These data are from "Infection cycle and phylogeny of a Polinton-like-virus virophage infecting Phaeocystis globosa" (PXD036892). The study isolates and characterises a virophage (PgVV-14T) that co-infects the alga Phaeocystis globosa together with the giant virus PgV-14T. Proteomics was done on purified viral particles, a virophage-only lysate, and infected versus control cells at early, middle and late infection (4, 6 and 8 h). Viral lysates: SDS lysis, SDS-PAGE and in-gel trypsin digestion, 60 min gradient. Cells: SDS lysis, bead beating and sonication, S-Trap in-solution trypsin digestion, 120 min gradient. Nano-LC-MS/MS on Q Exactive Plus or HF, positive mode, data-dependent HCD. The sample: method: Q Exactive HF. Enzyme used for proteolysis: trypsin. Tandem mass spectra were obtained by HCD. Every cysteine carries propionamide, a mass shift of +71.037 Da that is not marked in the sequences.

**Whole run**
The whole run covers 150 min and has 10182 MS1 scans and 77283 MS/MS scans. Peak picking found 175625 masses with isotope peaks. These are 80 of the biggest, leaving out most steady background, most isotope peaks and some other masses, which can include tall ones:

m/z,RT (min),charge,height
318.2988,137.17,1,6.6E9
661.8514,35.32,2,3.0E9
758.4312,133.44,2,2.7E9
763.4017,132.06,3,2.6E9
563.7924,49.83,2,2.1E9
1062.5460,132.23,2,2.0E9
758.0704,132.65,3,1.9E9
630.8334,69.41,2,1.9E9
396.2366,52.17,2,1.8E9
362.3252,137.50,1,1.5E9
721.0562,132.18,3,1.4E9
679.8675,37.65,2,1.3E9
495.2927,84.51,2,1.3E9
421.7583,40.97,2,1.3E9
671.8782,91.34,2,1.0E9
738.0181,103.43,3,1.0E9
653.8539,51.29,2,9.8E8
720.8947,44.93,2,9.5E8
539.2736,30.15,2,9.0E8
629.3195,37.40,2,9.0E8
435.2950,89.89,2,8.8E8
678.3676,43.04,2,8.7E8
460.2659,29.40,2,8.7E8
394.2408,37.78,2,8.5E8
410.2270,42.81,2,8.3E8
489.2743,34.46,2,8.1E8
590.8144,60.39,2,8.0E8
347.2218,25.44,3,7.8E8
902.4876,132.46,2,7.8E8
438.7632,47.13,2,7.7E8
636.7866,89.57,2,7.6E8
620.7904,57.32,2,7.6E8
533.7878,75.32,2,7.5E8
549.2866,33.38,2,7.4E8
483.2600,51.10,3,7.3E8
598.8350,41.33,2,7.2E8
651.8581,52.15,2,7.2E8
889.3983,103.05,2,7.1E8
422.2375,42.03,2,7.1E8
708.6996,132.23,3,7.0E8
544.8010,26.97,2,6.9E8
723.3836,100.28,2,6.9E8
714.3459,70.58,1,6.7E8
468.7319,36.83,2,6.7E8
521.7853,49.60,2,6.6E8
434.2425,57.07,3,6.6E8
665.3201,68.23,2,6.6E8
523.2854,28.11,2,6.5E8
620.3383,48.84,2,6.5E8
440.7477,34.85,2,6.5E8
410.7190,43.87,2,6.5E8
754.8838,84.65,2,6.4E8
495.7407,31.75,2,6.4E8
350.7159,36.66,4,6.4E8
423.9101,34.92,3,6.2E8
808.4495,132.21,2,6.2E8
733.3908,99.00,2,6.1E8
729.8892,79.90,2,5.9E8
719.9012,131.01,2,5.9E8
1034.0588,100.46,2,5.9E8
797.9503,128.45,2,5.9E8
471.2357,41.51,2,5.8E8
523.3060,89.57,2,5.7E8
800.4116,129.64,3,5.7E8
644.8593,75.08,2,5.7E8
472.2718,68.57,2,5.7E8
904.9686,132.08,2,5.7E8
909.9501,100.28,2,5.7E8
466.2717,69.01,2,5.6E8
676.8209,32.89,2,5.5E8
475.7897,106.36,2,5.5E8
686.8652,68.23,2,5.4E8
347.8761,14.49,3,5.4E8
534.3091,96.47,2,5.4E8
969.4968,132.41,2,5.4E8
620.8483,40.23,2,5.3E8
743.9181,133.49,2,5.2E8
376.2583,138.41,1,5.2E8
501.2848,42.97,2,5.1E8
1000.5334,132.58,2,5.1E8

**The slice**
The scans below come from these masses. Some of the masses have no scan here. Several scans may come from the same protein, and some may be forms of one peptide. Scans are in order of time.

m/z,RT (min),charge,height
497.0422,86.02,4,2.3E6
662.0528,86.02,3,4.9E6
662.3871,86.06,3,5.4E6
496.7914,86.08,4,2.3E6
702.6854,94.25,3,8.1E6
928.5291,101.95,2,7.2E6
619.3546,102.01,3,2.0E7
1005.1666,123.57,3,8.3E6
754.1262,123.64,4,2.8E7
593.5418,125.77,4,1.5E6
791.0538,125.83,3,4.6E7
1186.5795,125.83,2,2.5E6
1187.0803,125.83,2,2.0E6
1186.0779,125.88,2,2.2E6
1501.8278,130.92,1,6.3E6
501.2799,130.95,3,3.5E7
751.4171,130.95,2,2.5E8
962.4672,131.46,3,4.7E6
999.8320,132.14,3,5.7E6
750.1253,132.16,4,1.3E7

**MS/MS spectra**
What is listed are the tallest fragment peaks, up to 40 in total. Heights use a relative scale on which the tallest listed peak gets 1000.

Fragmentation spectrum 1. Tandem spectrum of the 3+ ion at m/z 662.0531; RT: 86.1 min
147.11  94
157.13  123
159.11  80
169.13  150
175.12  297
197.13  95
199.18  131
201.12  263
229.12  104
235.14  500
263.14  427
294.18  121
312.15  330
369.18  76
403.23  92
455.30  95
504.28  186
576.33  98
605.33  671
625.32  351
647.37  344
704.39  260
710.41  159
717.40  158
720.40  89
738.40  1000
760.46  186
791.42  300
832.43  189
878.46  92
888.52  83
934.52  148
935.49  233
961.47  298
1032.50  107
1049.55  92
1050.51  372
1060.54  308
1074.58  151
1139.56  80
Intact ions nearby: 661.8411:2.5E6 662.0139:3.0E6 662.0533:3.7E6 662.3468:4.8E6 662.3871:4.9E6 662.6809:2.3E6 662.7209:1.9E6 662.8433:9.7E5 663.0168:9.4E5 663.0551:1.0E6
ID: KNIVKDVLGEQIATNTLK (fairly high)
From: ATP synthase subunit delta, chloroplastic (atpD, R9ZSD9, Phaeocystis globosa)
Peak assignments: y1 = 147.11; b4 = 455.30; y5 = 576.33; y6 = 647.37; y7 = 760.46; y8 = 888.52; y10 = 1074.58

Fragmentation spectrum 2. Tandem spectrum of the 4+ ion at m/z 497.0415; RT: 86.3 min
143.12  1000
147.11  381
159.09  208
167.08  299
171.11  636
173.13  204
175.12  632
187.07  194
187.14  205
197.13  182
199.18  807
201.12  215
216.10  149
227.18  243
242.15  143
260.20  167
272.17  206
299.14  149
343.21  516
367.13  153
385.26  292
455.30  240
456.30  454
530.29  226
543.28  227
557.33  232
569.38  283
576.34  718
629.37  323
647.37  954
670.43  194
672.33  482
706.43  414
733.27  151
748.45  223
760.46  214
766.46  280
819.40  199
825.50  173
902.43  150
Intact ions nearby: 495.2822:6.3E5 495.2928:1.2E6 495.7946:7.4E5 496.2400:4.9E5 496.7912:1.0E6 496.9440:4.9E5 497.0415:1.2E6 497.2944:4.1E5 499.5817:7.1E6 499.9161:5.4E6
ID: KNIVKDVLGEQIATNTLK picked at isotope +1 (fairly high)
From: ATP synthase subunit delta, chloroplastic (atpD, R9ZSD9, Phaeocystis globosa)
Peak assignments: y1 = 147.11; y2 = 260.20; b4 = 455.30; y5 = 576.34; y6 = 647.37; y7 = 760.46

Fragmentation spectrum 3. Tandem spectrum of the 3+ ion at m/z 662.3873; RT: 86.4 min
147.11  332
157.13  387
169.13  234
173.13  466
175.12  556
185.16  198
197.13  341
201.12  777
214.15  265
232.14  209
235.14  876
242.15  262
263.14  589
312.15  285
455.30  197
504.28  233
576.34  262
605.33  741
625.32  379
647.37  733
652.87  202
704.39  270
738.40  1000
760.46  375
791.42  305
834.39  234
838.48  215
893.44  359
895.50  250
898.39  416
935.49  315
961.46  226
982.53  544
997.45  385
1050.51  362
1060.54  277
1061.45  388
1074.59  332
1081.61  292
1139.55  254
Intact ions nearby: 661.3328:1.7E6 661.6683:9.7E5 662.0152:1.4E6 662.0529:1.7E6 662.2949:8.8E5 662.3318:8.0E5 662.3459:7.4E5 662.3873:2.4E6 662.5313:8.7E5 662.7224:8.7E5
ID: KNIVKDVLGEQIATNTLK picked at isotope +1 (fairly high)
From: ATP synthase subunit delta, chloroplastic (atpD, R9ZSD9, Phaeocystis globosa)
Peak assignments: y1 = 147.11; b4 = 455.30; y5 = 576.34; y6 = 647.37; y7 = 760.46; y10 = 1074.59

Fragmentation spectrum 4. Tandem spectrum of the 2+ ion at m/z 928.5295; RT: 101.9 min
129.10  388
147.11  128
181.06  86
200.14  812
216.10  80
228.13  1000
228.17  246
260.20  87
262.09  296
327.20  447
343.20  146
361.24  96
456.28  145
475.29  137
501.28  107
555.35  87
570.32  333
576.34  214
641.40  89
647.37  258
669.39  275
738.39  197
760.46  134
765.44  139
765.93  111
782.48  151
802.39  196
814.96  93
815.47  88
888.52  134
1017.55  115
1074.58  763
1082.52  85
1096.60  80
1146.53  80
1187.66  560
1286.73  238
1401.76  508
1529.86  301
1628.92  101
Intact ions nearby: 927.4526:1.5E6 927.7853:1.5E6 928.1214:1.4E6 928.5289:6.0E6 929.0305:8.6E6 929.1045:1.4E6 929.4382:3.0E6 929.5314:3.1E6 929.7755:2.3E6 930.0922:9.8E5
Relative to scan 1, the neutral mass is about 128.09 Da lighter. Shared peaks include scan 1's y1, y5, y6, y7, y8 and y10. Moved by the same mass: that scan's b4 to 327.20 (b3 here).
ID: NIVKDVLGEQIATNTLK (high)
From: ATP synthase subunit delta, chloroplastic (atpD, R9ZSD9, Phaeocystis globosa)
Peak assignments: y1-H2O = 129.10; y1 = 147.11; a2 = 200.14; TN internal = 216.10; b2 = 228.13; VK internal = 228.17; y2 = 260.20; b3 = 327.20; VKD internal = 343.20; y3 = 361.24; IVKD internal = 456.28; y4 = 475.29; b5 = 570.32; y5 = 576.34; a6 = 641.40; y6 = 647.37; b6 = 669.39; y7 = 760.46; b7 = 782.48; y15++ = 814.96; y8 = 888.52; y9 = 1017.55; y10 = 1074.58; b10 = 1096.60; y11 = 1187.66; y12 = 1286.73; y13 = 1401.76; y14 = 1529.86; y15 = 1628.92

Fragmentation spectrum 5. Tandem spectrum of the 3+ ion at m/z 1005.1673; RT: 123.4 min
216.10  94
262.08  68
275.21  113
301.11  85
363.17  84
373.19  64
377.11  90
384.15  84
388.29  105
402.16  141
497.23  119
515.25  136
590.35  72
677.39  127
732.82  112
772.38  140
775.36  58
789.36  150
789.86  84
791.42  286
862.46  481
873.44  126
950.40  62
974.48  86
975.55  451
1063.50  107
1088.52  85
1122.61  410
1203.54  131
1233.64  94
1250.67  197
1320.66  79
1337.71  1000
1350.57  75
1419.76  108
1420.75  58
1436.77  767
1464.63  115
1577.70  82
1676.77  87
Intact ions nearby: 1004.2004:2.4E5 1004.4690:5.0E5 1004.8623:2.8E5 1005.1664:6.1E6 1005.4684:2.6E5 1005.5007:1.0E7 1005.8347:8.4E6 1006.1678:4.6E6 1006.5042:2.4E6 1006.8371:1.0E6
ID: ANDTLKETTNDM(ox)NIVSQFLANSSDLKK (high)
From: ATP synthase subunit delta, chloroplastic (atpD, R9ZSD9, Phaeocystis globosa)
Peak assignments: TN internal = 216.10; M(ox)N internal = 262.08; y2 = 275.21; b3 = 301.11; SQF internal = 363.17; NDM(ox) internal = 377.11; b4-H2O = 384.15; y3 = 388.29; b4 = 402.16; b5-H2O = 497.23; b5 = 515.25; y5 = 590.35; y6 = 677.39; b13++ = 732.82; b7 = 772.38; b14++ = 789.36; y7 = 791.42; y8 = 862.46; b8 = 873.44; b9 = 974.48; y9 = 975.55; b10 = 1088.52; y10 = 1122.61; b11 = 1203.54; y11-NH3 = 1233.64; y11 = 1250.67; y12-NH3 = 1320.66; y12 = 1337.71; b12 = 1350.57; y13-NH3 = 1419.76; y13 = 1436.77; b13 = 1464.63; b14 = 1577.70; b15 = 1676.77

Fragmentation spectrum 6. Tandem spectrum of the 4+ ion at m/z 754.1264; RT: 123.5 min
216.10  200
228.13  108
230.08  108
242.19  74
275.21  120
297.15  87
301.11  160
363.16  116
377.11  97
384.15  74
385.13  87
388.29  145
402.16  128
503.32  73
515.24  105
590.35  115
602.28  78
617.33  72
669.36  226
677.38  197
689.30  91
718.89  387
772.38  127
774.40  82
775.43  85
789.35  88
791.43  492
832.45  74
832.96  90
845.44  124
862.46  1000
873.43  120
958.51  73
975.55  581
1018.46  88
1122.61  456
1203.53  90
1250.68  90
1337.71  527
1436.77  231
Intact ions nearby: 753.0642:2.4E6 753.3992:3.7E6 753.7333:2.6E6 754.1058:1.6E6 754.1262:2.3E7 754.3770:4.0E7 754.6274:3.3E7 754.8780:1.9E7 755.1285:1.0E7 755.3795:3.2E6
The same neutral mass as scan 5, in a different charge state and at about the same time. Shared peaks include that scan's y6, y7, y8, y9, y10, y11, y12 and y13.
ID: ANDTLKETTNDM(ox)NIVSQFLANSSDLKK (high)
From: ATP synthase subunit delta, chloroplastic (atpD, R9ZSD9, Phaeocystis globosa)
Peak assignments: TN internal = 216.10; NI internal = 228.13; ND internal = 230.08; LK internal = 242.19; y2 = 275.21; b3 = 301.11; SQF internal = 363.16; NDM(ox) internal = 377.11; b4-H2O = 384.15; b4-NH3 = 385.13; y3 = 388.29; b4 = 402.16; y4 = 503.32; b5 = 515.24; y5 = 590.35; b11++ = 602.28; y11-NH3++ = 617.33; y12++ = 669.36; y6 = 677.38; y13++ = 718.89; b7 = 772.38; y7-NH3 = 774.40; y14++ = 775.43; b14++ = 789.35; y7 = 791.43; y15++ = 832.45; y8-NH3 = 845.44; y8 = 862.46; b8 = 873.43; y9 = 975.55; y10 = 1122.61; b11 = 1203.53; y11 = 1250.68; y12 = 1337.71; y13 = 1436.77

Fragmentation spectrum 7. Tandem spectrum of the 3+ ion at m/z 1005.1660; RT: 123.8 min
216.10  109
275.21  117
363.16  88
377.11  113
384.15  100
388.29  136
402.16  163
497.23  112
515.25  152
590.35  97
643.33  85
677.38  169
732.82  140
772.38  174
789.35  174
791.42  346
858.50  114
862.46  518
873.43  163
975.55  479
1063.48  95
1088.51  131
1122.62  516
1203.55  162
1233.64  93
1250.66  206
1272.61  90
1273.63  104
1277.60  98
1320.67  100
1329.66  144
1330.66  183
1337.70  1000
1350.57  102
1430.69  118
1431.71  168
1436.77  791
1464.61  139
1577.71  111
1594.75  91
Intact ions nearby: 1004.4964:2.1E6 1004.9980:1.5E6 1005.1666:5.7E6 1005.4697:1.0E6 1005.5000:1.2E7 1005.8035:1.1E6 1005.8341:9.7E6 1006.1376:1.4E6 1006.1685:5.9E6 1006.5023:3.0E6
The same neutral mass as scan 6, at another charge and at about the same time. Shared peaks include that scan's y6, y7, y8, y9, y10, y11, y12 and y13.
ID: ANDTLKETTNDM(ox)NIVSQFLANSSDLKK (high)
From: ATP synthase subunit delta, chloroplastic (atpD, R9ZSD9, Phaeocystis globosa)
Peak assignments: TN internal = 216.10; y2 = 275.21; SQF internal = 363.16; NDM(ox) internal = 377.11; b4-H2O = 384.15; y3 = 388.29; b4 = 402.16; b5-H2O = 497.23; b5 = 515.25; y5 = 590.35; b6 = 643.33; y6 = 677.38; b13++ = 732.82; b7 = 772.38; b14++ = 789.35; y7 = 791.42; y8 = 862.46; b8 = 873.43; y9 = 975.55; b10 = 1088.51; y10 = 1122.62; b11 = 1203.55; y11-NH3 = 1233.64; y11 = 1250.66; y12-NH3 = 1320.67; y12 = 1337.70; b12 = 1350.57; y13 = 1436.77; b13 = 1464.61; b14 = 1577.71

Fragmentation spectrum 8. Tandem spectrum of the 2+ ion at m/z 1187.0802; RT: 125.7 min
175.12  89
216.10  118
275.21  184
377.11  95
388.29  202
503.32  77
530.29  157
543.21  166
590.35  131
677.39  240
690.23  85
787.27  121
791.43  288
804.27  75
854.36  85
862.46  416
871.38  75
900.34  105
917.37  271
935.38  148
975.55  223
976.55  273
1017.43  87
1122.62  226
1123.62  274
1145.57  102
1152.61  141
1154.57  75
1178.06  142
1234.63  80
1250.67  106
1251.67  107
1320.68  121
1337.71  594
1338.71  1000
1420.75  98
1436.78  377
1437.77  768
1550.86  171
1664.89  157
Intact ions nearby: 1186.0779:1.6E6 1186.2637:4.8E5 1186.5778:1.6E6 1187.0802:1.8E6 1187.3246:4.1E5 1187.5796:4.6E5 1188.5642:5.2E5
ID: ETTNDM(ox)NIVSQFLANSSDLKK picked at isotope +2 (high)
From: ATP synthase subunit delta, chloroplastic (atpD, R9ZSD9, Phaeocystis globosa)
Peak assignments: TN internal = 216.10; y2 = 275.21; NDM(ox) internal = 377.11; y3 = 388.29; y4 = 503.32; b5-H2O = 543.21; y5 = 590.35; y6 = 677.39; b6-H2O = 690.23; y7 = 791.43; b7-H2O = 804.27; y8 = 862.46; b8-CH4SO = 871.38; b8-H2O = 917.37; b8 = 935.38; y9 = 975.55; y9 13C = 976.55; b9-NH3 = 1017.43; y10 = 1122.62; y10 13C = 1123.62; y11 = 1250.67; y11 13C = 1251.67; y12-NH3 = 1320.68; y12 = 1337.71; y12 13C = 1338.71; y13 = 1436.78; y13 13C = 1437.77

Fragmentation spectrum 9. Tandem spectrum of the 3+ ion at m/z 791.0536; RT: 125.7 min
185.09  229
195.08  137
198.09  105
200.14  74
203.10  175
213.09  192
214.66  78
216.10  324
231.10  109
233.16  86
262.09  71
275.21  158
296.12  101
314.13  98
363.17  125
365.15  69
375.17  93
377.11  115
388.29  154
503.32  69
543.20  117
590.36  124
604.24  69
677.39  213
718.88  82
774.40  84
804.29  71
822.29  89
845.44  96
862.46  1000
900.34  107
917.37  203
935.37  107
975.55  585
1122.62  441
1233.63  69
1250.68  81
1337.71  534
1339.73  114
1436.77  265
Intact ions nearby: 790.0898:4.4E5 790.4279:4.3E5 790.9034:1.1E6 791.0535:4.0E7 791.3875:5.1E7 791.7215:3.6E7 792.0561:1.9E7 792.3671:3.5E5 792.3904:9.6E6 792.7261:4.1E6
Against scan 7, this peptide measures about 642.34 Da lighter. Shared peaks include scan 7's y5, y6, y8, y9, y10, y11, y12 and y13. Shifted by that mass: that scan's b8 to 231.10 (b2 here), b13 to 822.29 (b7 here), b14 to 935.37 (b8 here).
ID: ETTNDM(ox)NIVSQFLANSSDLKK (high)
From: ATP synthase subunit delta, chloroplastic (atpD, R9ZSD9, Phaeocystis globosa)
Peak assignments: TN-H2O internal = 198.09; a2 = 203.10; b2-H2O = 213.09; TN internal = 216.10; b2 = 231.10; M(ox)N internal = 262.09; y2 = 275.21; b3-H2O = 314.13; SQF internal = 363.17; M(ox)NI internal = 375.17; NDM(ox) internal = 377.11; y3 = 388.29; y4 = 503.32; b5-H2O = 543.20; y5 = 590.36; y6 = 677.39; y13++ = 718.88; y7-NH3 = 774.40; b7-H2O = 804.29; b7 = 822.29; y8-NH3 = 845.44; y8 = 862.46; b8-H2O = 917.37; b8 = 935.37; y9 = 975.55; y10 = 1122.62; y11-NH3 = 1233.63; y11 = 1250.68; y12 = 1337.71; y13 = 1436.77

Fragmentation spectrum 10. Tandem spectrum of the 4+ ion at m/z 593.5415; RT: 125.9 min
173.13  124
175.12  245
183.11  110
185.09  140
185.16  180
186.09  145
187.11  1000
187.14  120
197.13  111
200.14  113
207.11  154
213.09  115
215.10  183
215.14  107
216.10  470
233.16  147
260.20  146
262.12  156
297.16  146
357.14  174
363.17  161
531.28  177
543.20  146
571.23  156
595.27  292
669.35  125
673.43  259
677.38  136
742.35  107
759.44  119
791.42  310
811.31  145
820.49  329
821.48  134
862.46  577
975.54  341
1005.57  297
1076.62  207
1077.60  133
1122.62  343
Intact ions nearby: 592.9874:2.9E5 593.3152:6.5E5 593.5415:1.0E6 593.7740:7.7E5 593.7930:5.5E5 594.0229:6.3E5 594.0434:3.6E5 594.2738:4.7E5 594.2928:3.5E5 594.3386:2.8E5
The same neutral mass as scan 9, at another charge and at about the same time. Shared peaks include that scan's y6, y8, y9 and y10.
ID: ETTNDM(ox)NIVSQFLANSSDLKK (fairly high)
From: ATP synthase subunit delta, chloroplastic (atpD, R9ZSD9, Phaeocystis globosa)
Peak assignments: b2-H2O = 213.09; SQF internal = 363.17; b5-H2O = 543.20; y12++ = 669.35; y6 = 677.38; y7 = 791.42; y8 = 862.46; y9 = 975.54; y10 = 1122.62

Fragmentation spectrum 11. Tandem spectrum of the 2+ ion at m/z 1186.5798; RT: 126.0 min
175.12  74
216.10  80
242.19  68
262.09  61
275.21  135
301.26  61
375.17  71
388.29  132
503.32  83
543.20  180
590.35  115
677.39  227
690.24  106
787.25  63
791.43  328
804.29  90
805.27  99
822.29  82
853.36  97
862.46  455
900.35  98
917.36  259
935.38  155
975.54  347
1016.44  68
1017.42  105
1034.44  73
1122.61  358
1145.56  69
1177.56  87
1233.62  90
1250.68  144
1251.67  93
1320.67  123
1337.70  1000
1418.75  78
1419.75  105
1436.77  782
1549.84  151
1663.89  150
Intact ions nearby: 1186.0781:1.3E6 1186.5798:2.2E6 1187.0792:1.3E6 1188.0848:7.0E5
ID: ETTNDM(ox)NIVSQFLANSSDLKK picked at isotope +1 (high)
From: ATP synthase subunit delta, chloroplastic (atpD, R9ZSD9, Phaeocystis globosa)
Peak assignments: TN internal = 216.10; LK internal = 242.19; M(ox)N internal = 262.09; y2 = 275.21; M(ox)NI internal = 375.17; y3 = 388.29; y4 = 503.32; b5-H2O = 543.20; y5 = 590.35; y6 = 677.39; b6-H2O = 690.24; y7 = 791.43; b7-H2O = 804.29; b7-NH3 = 805.27; b7 = 822.29; y8 = 862.46; b8-H2O = 917.36; b8 = 935.38; y9 = 975.54; b9-H2O = 1016.44; b9-NH3 = 1017.42; b9 = 1034.44; y10 = 1122.61; precursor-NH3++ = 1177.56; y11 = 1250.68; y12-NH3 = 1320.67; y12 = 1337.70; y13-H2O = 1418.75; y13-NH3 = 1419.75; y13 = 1436.77; y15 = 1663.89

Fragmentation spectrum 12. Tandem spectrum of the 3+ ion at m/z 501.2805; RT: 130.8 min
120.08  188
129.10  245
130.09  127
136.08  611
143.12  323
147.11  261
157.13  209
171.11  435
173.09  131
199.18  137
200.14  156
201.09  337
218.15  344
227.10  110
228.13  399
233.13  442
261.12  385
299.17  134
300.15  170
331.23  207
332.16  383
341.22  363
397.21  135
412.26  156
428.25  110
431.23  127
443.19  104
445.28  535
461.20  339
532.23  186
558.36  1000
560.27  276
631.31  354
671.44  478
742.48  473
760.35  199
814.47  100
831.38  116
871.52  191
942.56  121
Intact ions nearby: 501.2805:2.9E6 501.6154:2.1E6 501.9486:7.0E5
ID: VAEPYAEALLNLAK (high)
From: ATP synthase subunit delta, chloroplastic (atpD, R9ZSD9, Phaeocystis globosa)
Peak assignments: y1-H2O = 129.10; y1-NH3 = 130.09; immonium Y = 136.08; a2 = 143.12; y1 = 147.11; b2 = 171.11; AE-CO internal = 173.09; y2-H2O = 200.14; AE internal = 201.09; y2 = 218.15; EP internal = 227.10; LN internal = 228.13; PY-CO internal = 233.13; PY internal = 261.12; NLA internal = 299.17; b3 = 300.15; y3 = 331.23; PYA internal = 332.16; LLN internal = 341.22; b4 = 397.21; ALLN internal = 412.26; y4-NH3 = 428.25; y4 = 445.28; AEPY internal = 461.20; y5 = 558.36; b5 = 560.27; b6 = 631.31; y6 = 671.44; y7 = 742.48; b7 = 760.35; b8 = 831.38; y8 = 871.52; y9 = 942.56

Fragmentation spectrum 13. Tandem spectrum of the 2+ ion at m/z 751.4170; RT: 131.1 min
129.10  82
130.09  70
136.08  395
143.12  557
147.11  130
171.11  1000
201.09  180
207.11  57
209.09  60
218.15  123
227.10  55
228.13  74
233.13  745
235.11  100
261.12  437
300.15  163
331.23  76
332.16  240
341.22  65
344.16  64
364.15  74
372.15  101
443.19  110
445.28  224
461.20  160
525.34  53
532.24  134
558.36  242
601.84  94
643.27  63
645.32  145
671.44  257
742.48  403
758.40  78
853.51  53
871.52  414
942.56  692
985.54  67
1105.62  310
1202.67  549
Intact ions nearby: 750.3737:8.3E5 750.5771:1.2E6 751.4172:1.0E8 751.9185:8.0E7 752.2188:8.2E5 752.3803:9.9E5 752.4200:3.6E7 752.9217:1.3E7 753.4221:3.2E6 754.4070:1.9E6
The same neutral mass as scan 12, in a different charge state and at about the same time. The peaks in common include that scan's y2, y3, y4, y5, y6, y7, y8 and y9.
ID: VAEPYAEALLNLAK (high)
From: ATP synthase subunit delta, chloroplastic (atpD, R9ZSD9, Phaeocystis globosa)
Peak assignments: y1-H2O = 129.10; y1-NH3 = 130.09; immonium Y = 136.08; a2 = 143.12; y1 = 147.11; b2 = 171.11; AE internal = 201.09; YA-CO internal = 207.11; EP-H2O internal = 209.09; y2 = 218.15; EP internal = 227.10; LN internal = 228.13; PY-CO internal = 233.13; YA internal = 235.11; PY internal = 261.12; b3 = 300.15; y3 = 331.23; PYA internal = 332.16; LLN internal = 341.22; YAE internal = 364.15; y4 = 445.28; AEPY internal = 461.20; PYAEA internal = 532.24; y5 = 558.36; y11++ = 601.84; PYAEAL internal = 645.32; y6 = 671.44; y7 = 742.48; y8-H2O = 853.51; y8 = 871.52; y9 = 942.56; y10 = 1105.62; y11 = 1202.67

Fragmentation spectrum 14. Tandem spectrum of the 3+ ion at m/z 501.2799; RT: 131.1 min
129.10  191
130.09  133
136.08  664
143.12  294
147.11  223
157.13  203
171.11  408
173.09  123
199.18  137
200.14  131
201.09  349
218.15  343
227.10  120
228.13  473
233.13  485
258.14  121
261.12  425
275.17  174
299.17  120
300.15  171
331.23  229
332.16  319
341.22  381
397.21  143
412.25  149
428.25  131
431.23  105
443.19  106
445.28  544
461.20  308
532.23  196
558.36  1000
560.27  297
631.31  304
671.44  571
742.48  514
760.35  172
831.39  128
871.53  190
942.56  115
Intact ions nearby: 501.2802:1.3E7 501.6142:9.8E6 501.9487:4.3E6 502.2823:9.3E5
Same neutral mass as scan 13, at another charge and at about the same time. Shared peaks include that scan's y2, y3, y4, y5, y6, y7, y8 and y9.
ID: VAEPYAEALLNLAK (high)
From: ATP synthase subunit delta, chloroplastic (atpD, R9ZSD9, Phaeocystis globosa)
Peak assignments: y1-H2O = 129.10; y1-NH3 = 130.09; immonium Y = 136.08; a2 = 143.12; y1 = 147.11; b2 = 171.11; AE-CO internal = 173.09; y2-H2O = 200.14; AE internal = 201.09; y2 = 218.15; EP internal = 227.10; LN internal = 228.13; PY-CO internal = 233.13; PY internal = 261.12; NLA internal = 299.17; b3 = 300.15; y3 = 331.23; PYA internal = 332.16; LLN internal = 341.22; b4 = 397.21; ALLN internal = 412.25; y4-NH3 = 428.25; y4 = 445.28; AEPY internal = 461.20; y5 = 558.36; b5 = 560.27; b6 = 631.31; y6 = 671.44; y7 = 742.48; b7 = 760.35; b8 = 831.39; y8 = 871.53; y9 = 942.56

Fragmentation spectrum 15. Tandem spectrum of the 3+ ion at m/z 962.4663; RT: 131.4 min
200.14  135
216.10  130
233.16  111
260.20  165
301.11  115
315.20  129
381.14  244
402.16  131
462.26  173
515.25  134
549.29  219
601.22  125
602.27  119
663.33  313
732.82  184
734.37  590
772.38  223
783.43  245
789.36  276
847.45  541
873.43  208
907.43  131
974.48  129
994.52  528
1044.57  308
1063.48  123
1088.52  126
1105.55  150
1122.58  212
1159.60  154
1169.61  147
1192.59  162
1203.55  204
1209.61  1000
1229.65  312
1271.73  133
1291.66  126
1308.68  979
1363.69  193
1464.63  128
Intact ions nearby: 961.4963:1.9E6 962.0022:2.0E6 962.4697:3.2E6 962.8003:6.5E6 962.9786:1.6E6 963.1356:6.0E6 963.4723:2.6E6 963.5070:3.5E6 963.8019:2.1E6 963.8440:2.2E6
Against scan 7, the neutral mass is about 128.10 Da lighter. The peaks in common include that scan's b5, b7, b8, b10, b11, b13, b13++ and b14++. Moved by the same mass: that scan's y3 to 260.20 (y2 here), y5 to 462.26 (y4 here), y6 to 549.29 (y5 here), y7 to 663.33 (y6 here), y8 to 734.37 (y7 here).
ID: ANDTLKETTNDM(ox)NIVSQFLANSSDLK (high)
From: ATP synthase subunit delta, chloroplastic (atpD, R9ZSD9, Phaeocystis globosa)
Peak assignments: TN internal = 216.10; y2 = 260.20; b3 = 301.11; b4 = 402.16; y4 = 462.26; b5 = 515.25; y5 = 549.29; b11++ = 602.27; y6 = 663.33; b13++ = 732.82; y7 = 734.37; b7 = 772.38; b14++ = 789.36; y8 = 847.45; b8 = 873.43; b9 = 974.48; y9 = 994.52; b10 = 1088.52; y10-NH3 = 1105.55; y10 = 1122.58; y11-NH3 = 1192.59; b11 = 1203.55; y11 = 1209.61; y12-NH3 = 1291.66; y12 = 1308.68; b13 = 1464.63

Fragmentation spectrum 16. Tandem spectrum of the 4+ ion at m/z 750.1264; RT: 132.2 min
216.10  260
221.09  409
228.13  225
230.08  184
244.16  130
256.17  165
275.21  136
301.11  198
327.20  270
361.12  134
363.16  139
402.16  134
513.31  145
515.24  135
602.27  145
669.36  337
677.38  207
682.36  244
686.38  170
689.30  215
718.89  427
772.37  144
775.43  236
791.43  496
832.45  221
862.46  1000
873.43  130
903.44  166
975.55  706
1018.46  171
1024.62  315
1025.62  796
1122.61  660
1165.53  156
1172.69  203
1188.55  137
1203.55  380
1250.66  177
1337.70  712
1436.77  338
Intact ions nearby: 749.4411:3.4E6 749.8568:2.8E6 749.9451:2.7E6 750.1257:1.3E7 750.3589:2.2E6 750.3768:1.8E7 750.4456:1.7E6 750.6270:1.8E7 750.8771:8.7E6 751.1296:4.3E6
Relative to scan 7, this peptide measures about 16.00 Da lighter. The peaks in common include scan 7's y6, y7, y8, y9, y10, y11, y12 and y13.
ID: ANDTLKETTNDMNIVSQFLANSSDLKK (high)
From: ATP synthase subunit delta, chloroplastic (atpD, R9ZSD9, Phaeocystis globosa)
Peak assignments: TN internal = 216.10; NI internal = 228.13; ND internal = 230.08; y2 = 275.21; b3 = 301.11; NIV internal = 327.20; NDM internal = 361.12; SQF internal = 363.16; b4 = 402.16; b5 = 515.24; b11++ = 602.27; y12++ = 669.36; y6 = 677.38; y13++ = 718.89; y14++ = 775.43; y7 = 791.43; y15++ = 832.45; y8 = 862.46; b8 = 873.43; y9 = 975.55; y10 = 1122.61; b11 = 1203.55; y11 = 1250.66; y12 = 1337.70; y13 = 1436.77

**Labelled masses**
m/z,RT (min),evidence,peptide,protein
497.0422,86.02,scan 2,KNIVKDVLGEQIATNTLK picked at isotope +1,atpD
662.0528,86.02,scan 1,KNIVKDVLGEQIATNTLK,atpD
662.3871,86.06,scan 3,KNIVKDVLGEQIATNTLK picked at isotope +1,atpD
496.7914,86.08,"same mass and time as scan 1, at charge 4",KNIVKDVLGEQIATNTLK,atpD
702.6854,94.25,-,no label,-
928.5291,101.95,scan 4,NIVKDVLGEQIATNTLK,atpD
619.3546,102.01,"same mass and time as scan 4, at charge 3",NIVKDVLGEQIATNTLK,atpD
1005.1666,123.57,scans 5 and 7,ANDTLKETTNDM(ox)NIVSQFLANSSDLKK,atpD
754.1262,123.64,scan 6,ANDTLKETTNDM(ox)NIVSQFLANSSDLKK,atpD
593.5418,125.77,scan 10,ETTNDM(ox)NIVSQFLANSSDLKK,atpD
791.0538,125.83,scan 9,ETTNDM(ox)NIVSQFLANSSDLKK,atpD
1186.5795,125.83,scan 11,ETTNDM(ox)NIVSQFLANSSDLKK picked at isotope +1,atpD
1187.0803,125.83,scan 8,ETTNDM(ox)NIVSQFLANSSDLKK picked at isotope +2,atpD
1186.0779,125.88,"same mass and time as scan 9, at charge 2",ETTNDM(ox)NIVSQFLANSSDLKK,atpD
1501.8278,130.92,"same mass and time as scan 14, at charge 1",VAEPYAEALLNLAK,atpD
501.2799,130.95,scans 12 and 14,VAEPYAEALLNLAK,atpD
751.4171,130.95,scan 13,VAEPYAEALLNLAK,atpD
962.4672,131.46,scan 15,ANDTLKETTNDM(ox)NIVSQFLANSSDLK,atpD
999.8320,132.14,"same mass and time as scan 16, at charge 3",ANDTLKETTNDMNIVSQFLANSSDLKK,atpD
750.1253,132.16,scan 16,ANDTLKETTNDMNIVSQFLANSSDLKK,atpD

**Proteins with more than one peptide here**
- Scans 1, 2, 3, 4, 5, 6, 7, 8, 9, 10, 11, 12, 13, 14, 15 and 16: 6 peptides of ATP synthase subunit delta, chloroplastic (atpD, R9ZSD9, Phaeocystis globosa). These scans cover residues 8-48 and 61-78 of its 183 residues.